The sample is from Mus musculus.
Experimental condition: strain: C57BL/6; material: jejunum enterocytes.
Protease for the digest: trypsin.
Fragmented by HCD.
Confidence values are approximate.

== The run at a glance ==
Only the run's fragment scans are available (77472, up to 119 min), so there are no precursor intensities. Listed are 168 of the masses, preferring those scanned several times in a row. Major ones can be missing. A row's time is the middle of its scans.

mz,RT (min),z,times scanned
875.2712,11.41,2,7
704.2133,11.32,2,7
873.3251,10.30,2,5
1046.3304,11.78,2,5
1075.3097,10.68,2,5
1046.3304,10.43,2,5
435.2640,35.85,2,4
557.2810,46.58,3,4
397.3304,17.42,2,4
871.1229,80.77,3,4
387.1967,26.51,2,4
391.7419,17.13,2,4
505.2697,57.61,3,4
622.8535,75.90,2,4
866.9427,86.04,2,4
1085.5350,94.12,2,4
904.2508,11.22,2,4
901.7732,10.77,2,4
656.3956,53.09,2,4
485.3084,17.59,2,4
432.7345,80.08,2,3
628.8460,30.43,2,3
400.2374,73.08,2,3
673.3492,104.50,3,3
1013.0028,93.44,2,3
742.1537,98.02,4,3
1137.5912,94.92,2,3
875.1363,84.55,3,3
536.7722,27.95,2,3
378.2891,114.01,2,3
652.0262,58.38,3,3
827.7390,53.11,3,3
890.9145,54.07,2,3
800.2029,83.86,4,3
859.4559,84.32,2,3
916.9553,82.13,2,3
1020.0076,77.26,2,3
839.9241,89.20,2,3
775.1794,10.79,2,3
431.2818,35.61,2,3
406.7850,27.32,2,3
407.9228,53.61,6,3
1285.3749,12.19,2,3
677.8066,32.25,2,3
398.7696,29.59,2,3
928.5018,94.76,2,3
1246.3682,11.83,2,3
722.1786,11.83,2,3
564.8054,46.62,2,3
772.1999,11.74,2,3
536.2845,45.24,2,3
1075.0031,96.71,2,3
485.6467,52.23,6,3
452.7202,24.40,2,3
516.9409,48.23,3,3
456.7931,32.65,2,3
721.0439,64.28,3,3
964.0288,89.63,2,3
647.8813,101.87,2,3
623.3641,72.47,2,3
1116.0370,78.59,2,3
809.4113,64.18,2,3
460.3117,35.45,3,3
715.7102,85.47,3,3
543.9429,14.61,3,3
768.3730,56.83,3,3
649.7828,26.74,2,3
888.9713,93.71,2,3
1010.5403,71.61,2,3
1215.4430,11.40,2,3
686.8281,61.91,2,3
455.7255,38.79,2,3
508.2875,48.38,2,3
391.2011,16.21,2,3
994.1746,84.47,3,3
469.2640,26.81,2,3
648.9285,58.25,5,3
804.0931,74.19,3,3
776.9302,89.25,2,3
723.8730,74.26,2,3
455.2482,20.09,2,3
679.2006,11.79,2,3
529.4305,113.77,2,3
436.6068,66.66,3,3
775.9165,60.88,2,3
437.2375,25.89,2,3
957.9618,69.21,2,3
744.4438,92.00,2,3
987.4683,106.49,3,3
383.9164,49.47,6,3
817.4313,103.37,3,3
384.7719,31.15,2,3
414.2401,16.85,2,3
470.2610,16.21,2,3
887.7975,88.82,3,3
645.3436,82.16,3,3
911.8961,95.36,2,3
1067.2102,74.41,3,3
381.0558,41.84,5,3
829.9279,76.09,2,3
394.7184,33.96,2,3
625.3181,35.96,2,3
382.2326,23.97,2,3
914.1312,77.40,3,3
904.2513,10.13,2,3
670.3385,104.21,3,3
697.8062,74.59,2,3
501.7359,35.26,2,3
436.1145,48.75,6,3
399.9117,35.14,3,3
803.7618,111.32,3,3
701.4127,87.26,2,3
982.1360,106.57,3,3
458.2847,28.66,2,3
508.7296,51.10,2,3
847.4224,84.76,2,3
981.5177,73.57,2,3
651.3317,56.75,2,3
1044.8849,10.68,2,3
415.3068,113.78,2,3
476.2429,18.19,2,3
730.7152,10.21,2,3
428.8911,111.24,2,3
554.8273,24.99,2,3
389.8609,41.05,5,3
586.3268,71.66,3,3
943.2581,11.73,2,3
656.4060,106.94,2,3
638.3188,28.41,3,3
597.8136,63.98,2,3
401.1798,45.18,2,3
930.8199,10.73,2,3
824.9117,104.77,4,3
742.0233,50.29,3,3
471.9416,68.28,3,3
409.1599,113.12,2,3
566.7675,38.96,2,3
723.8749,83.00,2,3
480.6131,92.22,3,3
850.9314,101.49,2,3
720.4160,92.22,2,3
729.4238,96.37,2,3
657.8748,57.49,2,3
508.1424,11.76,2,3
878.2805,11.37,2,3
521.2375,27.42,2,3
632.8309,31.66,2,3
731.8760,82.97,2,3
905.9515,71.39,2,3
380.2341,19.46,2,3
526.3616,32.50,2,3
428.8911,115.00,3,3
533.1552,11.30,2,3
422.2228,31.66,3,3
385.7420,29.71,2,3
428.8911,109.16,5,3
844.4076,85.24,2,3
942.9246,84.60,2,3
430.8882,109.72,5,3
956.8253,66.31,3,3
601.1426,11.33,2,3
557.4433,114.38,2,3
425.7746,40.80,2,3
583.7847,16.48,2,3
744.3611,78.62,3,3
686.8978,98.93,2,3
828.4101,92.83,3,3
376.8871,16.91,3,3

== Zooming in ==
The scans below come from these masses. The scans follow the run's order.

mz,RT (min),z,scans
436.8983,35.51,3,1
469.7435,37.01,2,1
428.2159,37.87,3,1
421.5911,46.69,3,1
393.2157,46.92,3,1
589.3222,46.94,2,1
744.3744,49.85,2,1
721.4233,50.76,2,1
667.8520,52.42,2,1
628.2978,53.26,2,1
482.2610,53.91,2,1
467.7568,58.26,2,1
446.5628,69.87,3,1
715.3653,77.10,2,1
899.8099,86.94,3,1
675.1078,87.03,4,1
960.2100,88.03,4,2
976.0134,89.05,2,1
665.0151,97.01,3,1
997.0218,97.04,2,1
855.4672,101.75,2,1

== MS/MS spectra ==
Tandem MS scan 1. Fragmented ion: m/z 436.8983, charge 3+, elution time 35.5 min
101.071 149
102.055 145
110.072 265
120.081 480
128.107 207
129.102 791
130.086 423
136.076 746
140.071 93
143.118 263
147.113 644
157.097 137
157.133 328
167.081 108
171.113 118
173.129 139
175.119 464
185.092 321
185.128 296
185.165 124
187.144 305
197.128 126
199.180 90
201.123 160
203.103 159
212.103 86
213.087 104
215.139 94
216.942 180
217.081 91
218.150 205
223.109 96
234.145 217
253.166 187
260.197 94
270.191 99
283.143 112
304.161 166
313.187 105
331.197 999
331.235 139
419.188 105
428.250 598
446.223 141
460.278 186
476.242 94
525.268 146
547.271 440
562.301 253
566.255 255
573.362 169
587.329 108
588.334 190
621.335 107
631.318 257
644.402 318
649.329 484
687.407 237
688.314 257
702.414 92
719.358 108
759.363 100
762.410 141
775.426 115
Explained peaks: {"331.197": "y3", "129.102": "y1-H2O", "136.076": "immonium Y", "147.113": "y1", "649.329": "b5", "547.271": "y5", "130.086": "y1-NH3", "631.318": "b5-H2O", "562.301": "b4", "234.145": "y2", "253.166": "b2-NH3", "102.055": "immonium E", "446.223": "y4", "762.410": "b6", "157.097": "y3-H2O++", "621.335": "a5", "313.187": "y3-H2O", "270.191": "b2"}
Peptide: IRYESLTDPSK [99%]

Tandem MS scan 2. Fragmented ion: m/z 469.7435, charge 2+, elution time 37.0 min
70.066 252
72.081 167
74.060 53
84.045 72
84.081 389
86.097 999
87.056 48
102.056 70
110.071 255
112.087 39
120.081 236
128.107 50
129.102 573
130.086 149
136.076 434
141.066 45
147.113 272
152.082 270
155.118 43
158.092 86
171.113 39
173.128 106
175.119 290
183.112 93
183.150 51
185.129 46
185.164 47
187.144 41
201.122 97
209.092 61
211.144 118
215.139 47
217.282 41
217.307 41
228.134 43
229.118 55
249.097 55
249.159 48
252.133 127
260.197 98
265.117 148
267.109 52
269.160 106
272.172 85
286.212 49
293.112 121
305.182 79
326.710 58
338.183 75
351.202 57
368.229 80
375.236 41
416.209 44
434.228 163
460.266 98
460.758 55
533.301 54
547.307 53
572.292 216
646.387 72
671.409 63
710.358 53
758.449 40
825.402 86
Explained peaks: {"86.097": "immonium L/I", "129.102": "y1-H2O", "136.076": "immonium Y", "84.081": "immonium K-NH3", "147.113": "y1", "434.228": "y4", "130.086": "y1-NH3", "201.122": "a2", "825.402": "y7", "305.182": "y3", "84.045": "immonium E-H2O", "102.056": "immonium E", "229.118": "b2", "74.060": "immonium T", "547.307": "y5", "416.209": "y4-H2O"}
Peptide: LN[+0.9840]YIEGTK [85%]

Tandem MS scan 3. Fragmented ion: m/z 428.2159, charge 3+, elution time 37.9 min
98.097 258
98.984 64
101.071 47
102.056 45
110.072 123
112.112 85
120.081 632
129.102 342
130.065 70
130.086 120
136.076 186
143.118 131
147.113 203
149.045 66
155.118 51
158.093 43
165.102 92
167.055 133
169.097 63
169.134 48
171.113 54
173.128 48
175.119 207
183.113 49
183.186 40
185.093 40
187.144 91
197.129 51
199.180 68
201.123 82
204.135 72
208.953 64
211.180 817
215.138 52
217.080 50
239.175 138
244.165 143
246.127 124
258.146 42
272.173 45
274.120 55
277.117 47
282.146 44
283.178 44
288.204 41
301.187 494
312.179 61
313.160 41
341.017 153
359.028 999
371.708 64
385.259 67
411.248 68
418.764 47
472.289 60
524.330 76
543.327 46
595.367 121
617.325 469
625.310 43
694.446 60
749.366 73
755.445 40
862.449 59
Explained peaks: {"120.081": "immonium F", "129.102": "y1-H2O", "147.113": "y1", "130.086": "y1-NH3", "749.366": "y6", "862.449": "y7", "102.056": "immonium E", "258.146": "y2-H2O"}
Peptide: FC[+57.0215]LLSKEEEK [90%]

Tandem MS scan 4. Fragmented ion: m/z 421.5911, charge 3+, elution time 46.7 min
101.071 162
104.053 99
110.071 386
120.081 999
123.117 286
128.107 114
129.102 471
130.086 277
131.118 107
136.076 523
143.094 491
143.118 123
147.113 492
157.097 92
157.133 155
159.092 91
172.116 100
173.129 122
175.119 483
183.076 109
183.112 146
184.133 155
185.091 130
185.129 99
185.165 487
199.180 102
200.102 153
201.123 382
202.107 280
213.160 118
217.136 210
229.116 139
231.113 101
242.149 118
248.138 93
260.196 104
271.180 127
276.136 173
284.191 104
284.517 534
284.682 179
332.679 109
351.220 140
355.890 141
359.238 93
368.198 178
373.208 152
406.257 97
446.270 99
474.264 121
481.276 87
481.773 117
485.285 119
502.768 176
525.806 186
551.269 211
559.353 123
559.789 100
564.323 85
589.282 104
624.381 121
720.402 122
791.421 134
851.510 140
Explained peaks: {"147.113": "y1", "185.165": "a2", "129.102": "y1-H2O", "110.071": "immonium H", "130.086": "y1-NH3", "525.806": "y9++", "101.071": "immonium Q", "851.510": "y7", "624.381": "y5", "213.160": "b2", "481.773": "y8-NH3++", "260.196": "y2"}
Peptide: VLAQNLHNLIK [99%]

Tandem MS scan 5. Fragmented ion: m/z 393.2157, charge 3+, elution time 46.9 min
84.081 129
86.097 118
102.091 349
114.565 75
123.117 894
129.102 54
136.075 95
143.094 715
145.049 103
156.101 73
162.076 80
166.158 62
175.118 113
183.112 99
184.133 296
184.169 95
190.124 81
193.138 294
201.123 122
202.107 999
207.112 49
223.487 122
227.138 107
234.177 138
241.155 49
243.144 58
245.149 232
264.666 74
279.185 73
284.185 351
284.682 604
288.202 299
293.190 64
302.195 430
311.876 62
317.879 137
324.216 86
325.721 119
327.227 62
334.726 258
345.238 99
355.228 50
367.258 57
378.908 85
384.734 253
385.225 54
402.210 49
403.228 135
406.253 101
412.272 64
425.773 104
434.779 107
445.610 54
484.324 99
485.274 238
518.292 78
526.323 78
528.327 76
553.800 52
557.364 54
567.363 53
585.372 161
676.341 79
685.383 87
Explained peaks: {"288.202": "y2", "485.274": "y4-NH3", "403.228": "y3", "86.097": "immonium L/I", "175.118": "y1", "136.075": "immonium Y", "676.341": "b6", "553.800": "y9++", "207.112": "a2"}
Peptide: AYRLDGVDLR [90%]

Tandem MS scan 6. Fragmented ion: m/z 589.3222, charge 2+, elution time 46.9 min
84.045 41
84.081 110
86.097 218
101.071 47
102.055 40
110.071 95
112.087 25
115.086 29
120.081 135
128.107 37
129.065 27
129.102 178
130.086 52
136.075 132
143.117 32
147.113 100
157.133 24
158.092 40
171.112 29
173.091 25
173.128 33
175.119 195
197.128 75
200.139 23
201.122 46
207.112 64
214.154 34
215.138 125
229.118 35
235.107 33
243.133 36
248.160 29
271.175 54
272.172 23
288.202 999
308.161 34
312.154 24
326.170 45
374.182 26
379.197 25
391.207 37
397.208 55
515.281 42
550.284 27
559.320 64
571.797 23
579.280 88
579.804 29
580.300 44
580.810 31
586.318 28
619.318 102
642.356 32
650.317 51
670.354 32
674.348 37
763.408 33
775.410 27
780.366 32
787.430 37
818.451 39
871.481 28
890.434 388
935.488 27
Explained peaks: {"288.202": "y2", "890.434": "b8", "86.097": "immonium L/I", "175.119": "y1", "136.075": "immonium Y", "619.318": "b5", "559.320": "y5", "207.112": "a2", "271.175": "y2-NH3", "201.122": "int LD-CO", "158.092": "y1-NH3", "787.430": "y7", "674.348": "y6", "391.207": "b3", "229.118": "int LD", "235.107": "b2", "580.810": "p-NH3++", "775.410": "b7", "374.182": "b3-NH3", "112.087": "immonium R-NH3"}
Peptide: AYRLDGVDLR [99%]

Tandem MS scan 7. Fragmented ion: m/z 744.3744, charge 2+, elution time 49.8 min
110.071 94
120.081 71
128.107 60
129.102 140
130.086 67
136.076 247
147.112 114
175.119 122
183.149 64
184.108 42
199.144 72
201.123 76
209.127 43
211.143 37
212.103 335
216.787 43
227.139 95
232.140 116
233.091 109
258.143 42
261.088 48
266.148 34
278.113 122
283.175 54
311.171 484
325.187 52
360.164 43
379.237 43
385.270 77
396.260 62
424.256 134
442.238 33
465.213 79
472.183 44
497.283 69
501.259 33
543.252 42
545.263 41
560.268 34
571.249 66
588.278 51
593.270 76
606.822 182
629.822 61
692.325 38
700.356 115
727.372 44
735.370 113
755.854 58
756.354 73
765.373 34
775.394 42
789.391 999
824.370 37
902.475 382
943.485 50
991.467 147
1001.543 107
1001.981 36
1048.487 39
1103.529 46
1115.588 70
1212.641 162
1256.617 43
Explained peaks: {"991.467": "y9", "175.119": "y1", "232.140": "y2", "735.370": "p-H2O++", "227.139": "b2", "199.144": "a2", "120.081": "immonium F", "497.283": "b4", "943.485": "b8", "209.127": "b2-H2O", "1256.617": "b11", "545.263": "y5"}
Peptide: [+26.0157]-LSNRPAFMPSEGR [35%]

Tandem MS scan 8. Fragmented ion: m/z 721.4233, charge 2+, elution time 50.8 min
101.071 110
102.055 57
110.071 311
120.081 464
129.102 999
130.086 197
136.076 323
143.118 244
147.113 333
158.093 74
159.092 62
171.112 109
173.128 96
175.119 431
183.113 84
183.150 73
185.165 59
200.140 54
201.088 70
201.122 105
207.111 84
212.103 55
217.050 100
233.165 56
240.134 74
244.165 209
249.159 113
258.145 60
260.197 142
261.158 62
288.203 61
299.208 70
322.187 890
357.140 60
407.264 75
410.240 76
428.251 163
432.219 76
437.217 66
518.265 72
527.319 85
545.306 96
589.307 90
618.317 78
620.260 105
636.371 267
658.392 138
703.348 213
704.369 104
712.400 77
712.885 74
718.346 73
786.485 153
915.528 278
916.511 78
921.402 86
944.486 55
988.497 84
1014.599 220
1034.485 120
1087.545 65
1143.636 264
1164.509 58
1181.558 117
Explained peaks: {"175.119": "y1", "915.528": "y7", "636.371": "y10++", "1143.636": "y9", "143.118": "a2", "1014.599": "y8", "428.251": "b4", "786.485": "y6", "658.392": "y5", "101.071": "immonium Q", "171.112": "b2", "545.306": "y4", "527.319": "b5", "410.240": "b4-H2O", "432.219": "y3", "158.093": "y1-NH3", "299.208": "b3", "102.055": "immonium E"}
Peptide: GLKEVEKLIQER [99%]

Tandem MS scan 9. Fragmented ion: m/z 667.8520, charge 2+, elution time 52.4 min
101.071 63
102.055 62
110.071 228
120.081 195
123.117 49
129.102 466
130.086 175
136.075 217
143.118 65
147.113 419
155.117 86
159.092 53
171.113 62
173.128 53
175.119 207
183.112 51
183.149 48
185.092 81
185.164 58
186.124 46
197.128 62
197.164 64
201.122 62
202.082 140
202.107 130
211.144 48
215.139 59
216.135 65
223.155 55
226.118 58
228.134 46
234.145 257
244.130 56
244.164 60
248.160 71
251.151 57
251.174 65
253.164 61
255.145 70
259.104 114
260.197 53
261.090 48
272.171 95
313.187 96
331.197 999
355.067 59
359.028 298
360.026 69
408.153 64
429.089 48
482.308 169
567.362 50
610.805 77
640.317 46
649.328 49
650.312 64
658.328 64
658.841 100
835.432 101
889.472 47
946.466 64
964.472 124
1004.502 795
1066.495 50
Explained peaks: none made
Peptide: unassigned

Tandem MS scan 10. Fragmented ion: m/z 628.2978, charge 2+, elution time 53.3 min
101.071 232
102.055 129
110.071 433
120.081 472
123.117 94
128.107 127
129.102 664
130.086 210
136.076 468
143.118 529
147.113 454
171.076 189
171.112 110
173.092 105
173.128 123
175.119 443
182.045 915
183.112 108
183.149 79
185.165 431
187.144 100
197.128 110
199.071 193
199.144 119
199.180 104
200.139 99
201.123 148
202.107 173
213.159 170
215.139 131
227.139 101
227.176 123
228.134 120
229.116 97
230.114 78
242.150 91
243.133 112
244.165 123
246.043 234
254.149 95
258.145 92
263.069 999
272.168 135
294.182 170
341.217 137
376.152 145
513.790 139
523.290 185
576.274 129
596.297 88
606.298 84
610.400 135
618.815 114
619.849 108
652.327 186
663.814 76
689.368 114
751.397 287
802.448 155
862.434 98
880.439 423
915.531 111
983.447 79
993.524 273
Explained peaks: {"263.069": "b2", "129.102": "y1-H2O", "120.081": "immonium F", "147.113": "y1", "880.439": "y7", "751.397": "y6", "993.524": "y8", "101.071": "immonium Q", "130.086": "y1-NH3", "199.071": "b2-CH4SO", "652.327": "y5", "523.290": "y4", "294.182": "y2", "376.152": "b3", "102.055": "immonium E", "862.434": "y7-H2O", "596.297": "p-CH4SO++"}
Peptide: DM[+15.9949]IEVETQFK [99%]
Likely also present: LVQLILHEYK [z=2] - b2 213.159, b3 341.217, y4 576.274, y6 802.448, y7 915.531

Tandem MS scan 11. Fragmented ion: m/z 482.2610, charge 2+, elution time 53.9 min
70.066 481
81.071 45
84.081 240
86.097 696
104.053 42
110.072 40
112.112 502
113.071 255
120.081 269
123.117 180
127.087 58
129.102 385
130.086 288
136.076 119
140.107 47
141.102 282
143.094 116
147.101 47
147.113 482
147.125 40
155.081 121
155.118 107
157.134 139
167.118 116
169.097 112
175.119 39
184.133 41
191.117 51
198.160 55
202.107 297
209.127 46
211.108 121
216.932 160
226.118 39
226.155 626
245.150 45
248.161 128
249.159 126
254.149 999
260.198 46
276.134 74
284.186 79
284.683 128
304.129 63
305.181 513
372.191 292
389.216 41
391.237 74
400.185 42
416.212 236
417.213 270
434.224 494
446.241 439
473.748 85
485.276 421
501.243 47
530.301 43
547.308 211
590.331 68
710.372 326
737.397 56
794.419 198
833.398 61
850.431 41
Compared with scan 2, this peptide measures about 25.04 Da heavier. Recurring here: scan 2's y1, y3, y4 and y5. Shifted by that mass: scan 2's b2 to 254.149.
Explained peaks: {"254.149": "b2", "86.097": "immonium L/I", "226.155": "a2", "305.181": "y3", "112.112": "a1", "434.224": "y4", "147.113": "y1", "129.102": "y1-H2O", "710.372": "y6", "130.086": "y1-NH3", "417.213": "b3", "84.081": "immonium K-NH3", "416.212": "y4-H2O", "547.308": "y5", "248.161": "y2", "136.076": "immonium Y", "473.748": "p-NH3++", "140.107": "b1", "530.301": "b4", "400.185": "b3-NH3", "389.216": "a3"}
Peptide: [+26.0157]-LNYIEGTK [55%]

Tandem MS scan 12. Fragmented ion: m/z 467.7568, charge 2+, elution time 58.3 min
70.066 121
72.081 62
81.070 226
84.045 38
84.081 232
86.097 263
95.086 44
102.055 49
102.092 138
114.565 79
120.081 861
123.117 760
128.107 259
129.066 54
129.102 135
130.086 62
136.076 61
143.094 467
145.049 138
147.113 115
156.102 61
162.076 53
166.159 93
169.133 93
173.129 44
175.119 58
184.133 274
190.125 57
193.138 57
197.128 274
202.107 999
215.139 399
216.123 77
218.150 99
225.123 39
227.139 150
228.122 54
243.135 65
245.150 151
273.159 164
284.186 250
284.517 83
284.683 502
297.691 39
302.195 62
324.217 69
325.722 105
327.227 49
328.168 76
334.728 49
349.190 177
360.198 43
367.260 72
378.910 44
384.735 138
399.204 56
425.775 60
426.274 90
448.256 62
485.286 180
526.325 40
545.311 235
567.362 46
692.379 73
Explained peaks: {"120.081": "immonium F", "215.139": "a2", "86.097": "immonium L/I", "545.311": "y5", "84.081": "immonium K-NH3", "349.190": "y3", "273.159": "y5++", "129.102": "y1-H2O", "70.066": "immonium P", "147.113": "y1", "218.150": "y2", "216.123": "y4-NH3++", "328.168": "int PVM", "692.379": "y6", "243.135": "b2", "130.086": "y1-NH3", "72.081": "immonium V", "448.256": "y4", "399.204": "int PVMA", "102.055": "a1", "225.123": "b2-H2O", "84.045": "immonium E-H2O"}
Peptide: EIFPVMAK [99%]

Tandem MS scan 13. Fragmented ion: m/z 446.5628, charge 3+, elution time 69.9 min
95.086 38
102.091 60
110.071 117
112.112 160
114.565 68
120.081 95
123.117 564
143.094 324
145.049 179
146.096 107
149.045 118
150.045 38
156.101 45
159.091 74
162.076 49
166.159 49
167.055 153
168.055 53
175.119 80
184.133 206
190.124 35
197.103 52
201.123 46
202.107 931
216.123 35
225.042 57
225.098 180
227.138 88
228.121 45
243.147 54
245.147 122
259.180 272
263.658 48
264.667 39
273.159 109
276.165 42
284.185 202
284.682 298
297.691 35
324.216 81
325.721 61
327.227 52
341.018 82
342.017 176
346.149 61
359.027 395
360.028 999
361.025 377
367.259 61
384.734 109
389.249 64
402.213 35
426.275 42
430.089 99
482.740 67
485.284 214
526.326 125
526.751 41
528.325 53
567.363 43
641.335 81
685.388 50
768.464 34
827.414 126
Explained peaks: {"259.180": "a2", "827.414": "y6", "110.071": "immonium H", "146.096": "a1", "120.081": "immonium F", "641.335": "y5", "175.119": "y1", "159.091": "immonium W", "482.740": "y7++", "389.249": "y3", "263.658": "y4++", "276.165": "y2"}
Peptide: [+26.0157]-FLSHWDHITR [30%]

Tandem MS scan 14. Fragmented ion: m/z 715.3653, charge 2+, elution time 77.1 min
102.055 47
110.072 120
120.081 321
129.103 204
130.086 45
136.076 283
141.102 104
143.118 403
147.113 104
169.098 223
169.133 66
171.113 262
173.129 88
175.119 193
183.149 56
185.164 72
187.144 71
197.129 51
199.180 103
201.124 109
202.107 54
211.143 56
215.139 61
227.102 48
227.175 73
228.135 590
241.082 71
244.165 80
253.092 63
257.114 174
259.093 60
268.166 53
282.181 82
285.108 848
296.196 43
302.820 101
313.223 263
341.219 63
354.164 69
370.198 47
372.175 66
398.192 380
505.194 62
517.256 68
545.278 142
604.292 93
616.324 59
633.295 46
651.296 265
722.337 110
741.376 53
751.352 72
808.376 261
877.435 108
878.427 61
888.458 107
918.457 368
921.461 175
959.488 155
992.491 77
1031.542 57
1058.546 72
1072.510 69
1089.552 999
Explained peaks: {"120.081": "immonium F", "175.119": "y1", "959.488": "y8", "110.072": "immonium H", "888.458": "y7", "1058.546": "y9", "241.082": "b2-H2O", "354.164": "b3-H2O", "372.175": "b3", "259.093": "b2", "741.376": "y6", "102.055": "immonium E"}
Peptide: [+42.0106]-ESLVAFAMQHVR [25%]

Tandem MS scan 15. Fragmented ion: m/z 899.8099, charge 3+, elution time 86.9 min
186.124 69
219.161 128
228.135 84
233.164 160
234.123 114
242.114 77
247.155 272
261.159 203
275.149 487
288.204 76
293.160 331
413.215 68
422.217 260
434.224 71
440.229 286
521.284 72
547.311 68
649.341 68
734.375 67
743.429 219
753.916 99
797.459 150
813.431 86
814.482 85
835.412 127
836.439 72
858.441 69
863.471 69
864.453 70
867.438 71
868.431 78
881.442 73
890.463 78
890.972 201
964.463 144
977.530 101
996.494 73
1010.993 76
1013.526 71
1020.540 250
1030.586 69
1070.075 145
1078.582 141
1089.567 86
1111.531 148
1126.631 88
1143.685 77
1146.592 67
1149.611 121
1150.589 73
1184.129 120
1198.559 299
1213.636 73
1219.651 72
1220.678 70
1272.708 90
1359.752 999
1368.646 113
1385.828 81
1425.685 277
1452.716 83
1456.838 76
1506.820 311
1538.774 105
Explained peaks: {"1020.540": "y17++", "797.459": "y13++", "1070.075": "y18++", "1184.129": "y20++", "813.431": "y21+++", "242.114": "b3-H2O", "1456.838": "y12", "1219.651": "y21++"}
Peptide: TSAADLVTETDHRVEDLIVSELRK [90%]
Likely also present: LFIGGLSFETTEESLR [z=2] - b2 261.159, y2 288.204, y7 835.412, y8 964.463, y9 1111.531, y10 1198.559, y13 1425.685, y14 1538.774

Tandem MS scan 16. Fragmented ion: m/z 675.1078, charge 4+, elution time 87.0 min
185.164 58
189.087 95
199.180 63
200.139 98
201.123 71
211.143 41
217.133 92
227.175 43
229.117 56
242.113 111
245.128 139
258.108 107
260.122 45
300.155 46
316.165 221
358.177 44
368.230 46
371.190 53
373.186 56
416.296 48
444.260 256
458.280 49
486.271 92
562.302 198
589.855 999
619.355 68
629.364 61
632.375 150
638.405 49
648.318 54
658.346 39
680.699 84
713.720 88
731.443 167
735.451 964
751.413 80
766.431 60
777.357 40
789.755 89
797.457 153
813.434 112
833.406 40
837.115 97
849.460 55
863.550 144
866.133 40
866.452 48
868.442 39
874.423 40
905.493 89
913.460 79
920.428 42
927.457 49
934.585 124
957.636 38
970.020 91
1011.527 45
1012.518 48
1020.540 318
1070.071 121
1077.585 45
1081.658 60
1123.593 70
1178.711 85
The same neutral mass as scan 15, in a different charge state and at about the same time. Recurring here: that scan's y13++, y17++, y18++ and y21+++.
Explained peaks: {"1020.540": "y17++", "731.443": "y6", "797.457": "y13++", "632.375": "y5", "1070.071": "y18++", "813.434": "y21+++", "242.113": "b3-H2O", "258.108": "int AAD", "200.139": "y3-NH3++", "837.115": "y22+++", "189.087": "b2", "486.271": "int SELR", "970.020": "y16++", "905.493": "y15++", "789.755": "y20+++", "713.720": "y18+++", "680.699": "y17+++", "751.413": "y19+++", "371.190": "int AADL", "927.457": "b17++", "416.296": "y3", "300.155": "int ADL", "260.122": "b3", "1011.527": "y17-H2O++", "866.133": "y23+++", "658.346": "b7"}
Peptide: TSAADLVTETDHRVEDLIVSELRK [99%]

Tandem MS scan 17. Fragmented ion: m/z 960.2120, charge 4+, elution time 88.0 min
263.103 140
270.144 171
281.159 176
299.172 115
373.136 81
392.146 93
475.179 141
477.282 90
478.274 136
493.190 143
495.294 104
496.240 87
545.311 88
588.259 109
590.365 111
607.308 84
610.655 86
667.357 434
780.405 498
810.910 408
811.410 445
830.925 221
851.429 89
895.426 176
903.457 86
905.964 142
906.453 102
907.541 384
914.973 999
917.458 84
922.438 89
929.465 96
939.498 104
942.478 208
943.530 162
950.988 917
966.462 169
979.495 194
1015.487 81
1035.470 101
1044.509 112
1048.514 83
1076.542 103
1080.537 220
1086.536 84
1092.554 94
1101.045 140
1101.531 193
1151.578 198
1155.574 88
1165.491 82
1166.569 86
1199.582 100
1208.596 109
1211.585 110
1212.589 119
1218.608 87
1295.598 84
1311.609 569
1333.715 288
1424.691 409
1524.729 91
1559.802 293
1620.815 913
Explained peaks: {"914.973": "y17++", "780.405": "y14++", "667.357": "y12++", "907.541": "y8", "1559.802": "y14", "1333.715": "y12", "830.925": "y15++", "979.495": "y18++", "270.144": "int PAT", "493.190": "b4", "905.964": "y17-H2O++", "475.179": "b4-H2O", "263.103": "b2", "1101.045": "y20++", "588.259": "b5-H2O", "906.453": "y17-NH3++", "1199.582": "y22-NH3++", "392.146": "b3", "545.311": "y10-H2O++", "496.240": "int PATPE", "373.136": "int NEE"}
Peptide: DFETLENWM[+15.9949]LQTLNEEPATPEPEAEPPRAPELK [90%]

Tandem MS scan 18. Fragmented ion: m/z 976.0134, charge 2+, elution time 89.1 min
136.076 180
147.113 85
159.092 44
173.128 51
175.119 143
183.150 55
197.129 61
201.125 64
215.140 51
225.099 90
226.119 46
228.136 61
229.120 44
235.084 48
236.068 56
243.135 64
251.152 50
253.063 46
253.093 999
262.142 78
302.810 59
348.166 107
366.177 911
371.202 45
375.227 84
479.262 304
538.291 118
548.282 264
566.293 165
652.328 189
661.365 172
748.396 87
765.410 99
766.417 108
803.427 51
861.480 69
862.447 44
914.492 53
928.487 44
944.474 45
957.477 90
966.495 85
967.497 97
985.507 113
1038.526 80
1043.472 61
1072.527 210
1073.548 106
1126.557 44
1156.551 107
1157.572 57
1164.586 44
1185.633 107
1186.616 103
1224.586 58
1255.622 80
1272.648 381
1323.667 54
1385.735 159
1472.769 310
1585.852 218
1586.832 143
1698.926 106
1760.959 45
Explained peaks: {"253.093": "b2", "366.177": "b3", "1272.648": "y11", "1472.769": "y13", "479.262": "b4", "548.282": "b5-H2O", "1585.852": "y14", "1072.527": "y9", "652.328": "y5", "136.076": "immonium Y", "661.365": "b6-H2O", "566.293": "b5", "1385.735": "y12", "538.291": "y4", "985.507": "y8", "766.417": "b7", "348.166": "b3-H2O", "1185.633": "y10", "1698.926": "y15", "1186.616": "b11", "765.410": "y6", "967.497": "p-NH3++", "225.099": "a2", "748.396": "b7-H2O", "147.113": "y1", "375.227": "y3", "1255.622": "y11-NH3", "262.142": "y2", "861.480": "b8-H2O", "201.125": "int LS", "228.136": "int IN", "173.128": "int LS-CO", "251.152": "int HL", "235.084": "b2-H2O", "928.487": "y7", "229.120": "int LD"}
Peptide: DHLLSISLSGYINYLDK [99%]

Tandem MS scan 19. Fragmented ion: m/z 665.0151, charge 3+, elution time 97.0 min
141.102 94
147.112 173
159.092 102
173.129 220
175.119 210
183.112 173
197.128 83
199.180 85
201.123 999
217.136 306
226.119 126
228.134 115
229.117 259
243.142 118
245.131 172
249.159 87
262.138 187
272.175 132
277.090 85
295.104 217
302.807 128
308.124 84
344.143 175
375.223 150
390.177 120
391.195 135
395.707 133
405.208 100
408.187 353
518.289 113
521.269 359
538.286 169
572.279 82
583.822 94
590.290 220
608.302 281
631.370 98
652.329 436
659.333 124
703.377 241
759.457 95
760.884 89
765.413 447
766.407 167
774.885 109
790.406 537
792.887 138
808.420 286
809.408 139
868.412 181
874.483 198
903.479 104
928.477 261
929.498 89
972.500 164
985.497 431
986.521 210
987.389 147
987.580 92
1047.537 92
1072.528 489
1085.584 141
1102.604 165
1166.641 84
Relative to scan 18, the neutral mass is about 42.01 Da heavier. The peaks in common include scan 18's y2, y3, y4, y5, y6, y7, y8 and y9. Shifted by that mass: that scan's b2 to 295.104, b3 to 408.187, b4 to 521.269, b5 to 608.302, b7 to 808.420.
Explained peaks: {"201.123": "int LS", "790.406": "b7-H2O", "1072.528": "y9", "765.413": "y6", "652.329": "y5", "985.497": "y8", "521.269": "b4", "408.187": "b3", "808.420": "b7", "608.302": "b5", "928.477": "y7", "229.117": "int LD", "703.377": "b6-H2O", "173.129": "int LS-CO", "590.290": "b5-H2O", "295.104": "b2", "262.138": "y2", "147.112": "y1", "183.112": "int LS-H2O", "538.286": "y4", "375.223": "y3", "391.195": "int YIN", "395.707": "b7-H2O++", "659.333": "p-NH3+++", "390.177": "b3-H2O", "228.134": "int IN", "1047.537": "b10-H2O", "277.090": "b2-H2O", "308.124": "int SGY"}
Peptide: [+42.0106]-DHLLSISLSGYINYLDK [85%]

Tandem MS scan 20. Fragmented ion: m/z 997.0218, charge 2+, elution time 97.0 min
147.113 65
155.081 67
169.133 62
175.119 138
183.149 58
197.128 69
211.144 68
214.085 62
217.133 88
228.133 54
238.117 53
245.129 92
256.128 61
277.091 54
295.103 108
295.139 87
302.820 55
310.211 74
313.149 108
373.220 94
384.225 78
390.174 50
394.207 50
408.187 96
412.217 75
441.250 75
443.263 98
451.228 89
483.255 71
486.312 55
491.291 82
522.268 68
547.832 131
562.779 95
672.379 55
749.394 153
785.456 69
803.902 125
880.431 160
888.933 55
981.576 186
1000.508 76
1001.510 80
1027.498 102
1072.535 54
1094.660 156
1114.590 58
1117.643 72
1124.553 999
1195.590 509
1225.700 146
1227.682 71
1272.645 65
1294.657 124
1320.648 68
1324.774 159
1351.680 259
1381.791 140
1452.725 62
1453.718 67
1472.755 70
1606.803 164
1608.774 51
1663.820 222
Explained peaks: {"295.103": "b2", "408.187": "b3", "1472.755": "y13", "147.113": "y1", "1272.645": "y11", "1072.535": "y9", "277.091": "b2-H2O", "390.174": "b3-H2O"}
Peptide: [+42.0106]-DHLLSISLSGYINYLDK [30%]

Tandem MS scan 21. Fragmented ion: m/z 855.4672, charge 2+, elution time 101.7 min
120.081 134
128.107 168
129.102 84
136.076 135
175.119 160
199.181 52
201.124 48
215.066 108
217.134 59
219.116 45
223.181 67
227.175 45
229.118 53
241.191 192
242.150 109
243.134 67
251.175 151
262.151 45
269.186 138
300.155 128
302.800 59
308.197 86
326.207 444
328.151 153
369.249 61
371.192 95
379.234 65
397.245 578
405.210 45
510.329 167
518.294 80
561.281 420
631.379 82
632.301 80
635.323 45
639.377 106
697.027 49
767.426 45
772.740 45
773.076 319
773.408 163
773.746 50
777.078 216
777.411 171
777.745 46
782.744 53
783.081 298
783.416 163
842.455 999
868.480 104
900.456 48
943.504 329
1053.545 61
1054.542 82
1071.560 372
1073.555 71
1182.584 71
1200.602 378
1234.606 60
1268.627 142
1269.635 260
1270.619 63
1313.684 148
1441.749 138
Explained peaks: {"397.245": "b3", "1071.560": "y8", "943.504": "y7", "241.191": "a2", "128.107": "a1", "175.119": "y1", "251.175": "b2-H2O", "1313.684": "y10", "269.186": "b2", "1441.749": "y11", "639.377": "b5", "379.234": "b3-H2O", "369.249": "a3", "1053.545": "y8-H2O"}
Peptide: [+42.0106]-LIQKNQC[+57.0215]HITRTR [90%]

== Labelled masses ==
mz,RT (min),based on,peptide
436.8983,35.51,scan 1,IRYESLTDPSK
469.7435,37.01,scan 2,LN[+0.9840]YIEGTK
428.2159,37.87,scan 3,FC[+57.0215]LLSKEEEK
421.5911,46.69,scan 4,VLAQNLHNLIK
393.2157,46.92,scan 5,AYRLDGVDLR
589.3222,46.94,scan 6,AYRLDGVDLR
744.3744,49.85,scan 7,[+26.0157]-LSNRPAFMPSEGR (only a guess)
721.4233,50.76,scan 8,GLKEVEKLIQER
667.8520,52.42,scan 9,unknown
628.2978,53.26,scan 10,DM[+15.9949]IEVETQFK
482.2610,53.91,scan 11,[+26.0157]-LNYIEGTK (uncertain)
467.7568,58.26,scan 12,EIFPVMAK
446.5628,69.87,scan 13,[+26.0157]-FLSHWDHITR (only a guess)
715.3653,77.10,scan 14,[+42.0106]-ESLVAFAMQHVR (only a guess)
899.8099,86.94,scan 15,TSAADLVTETDHRVEDLIVSELRK
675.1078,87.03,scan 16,TSAADLVTETDHRVEDLIVSELRK
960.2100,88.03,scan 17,DFETLENWM[+15.9949]LQTLNEEPATPEPEAEPPRAPELK
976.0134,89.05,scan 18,DHLLSISLSGYINYLDK
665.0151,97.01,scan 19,[+42.0106]-DHLLSISLSGYINYLDK
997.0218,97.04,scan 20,[+42.0106]-DHLLSISLSGYINYLDK (only a guess)
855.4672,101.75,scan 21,[+42.0106]-LIQKNQC[+57.0215]HITRTR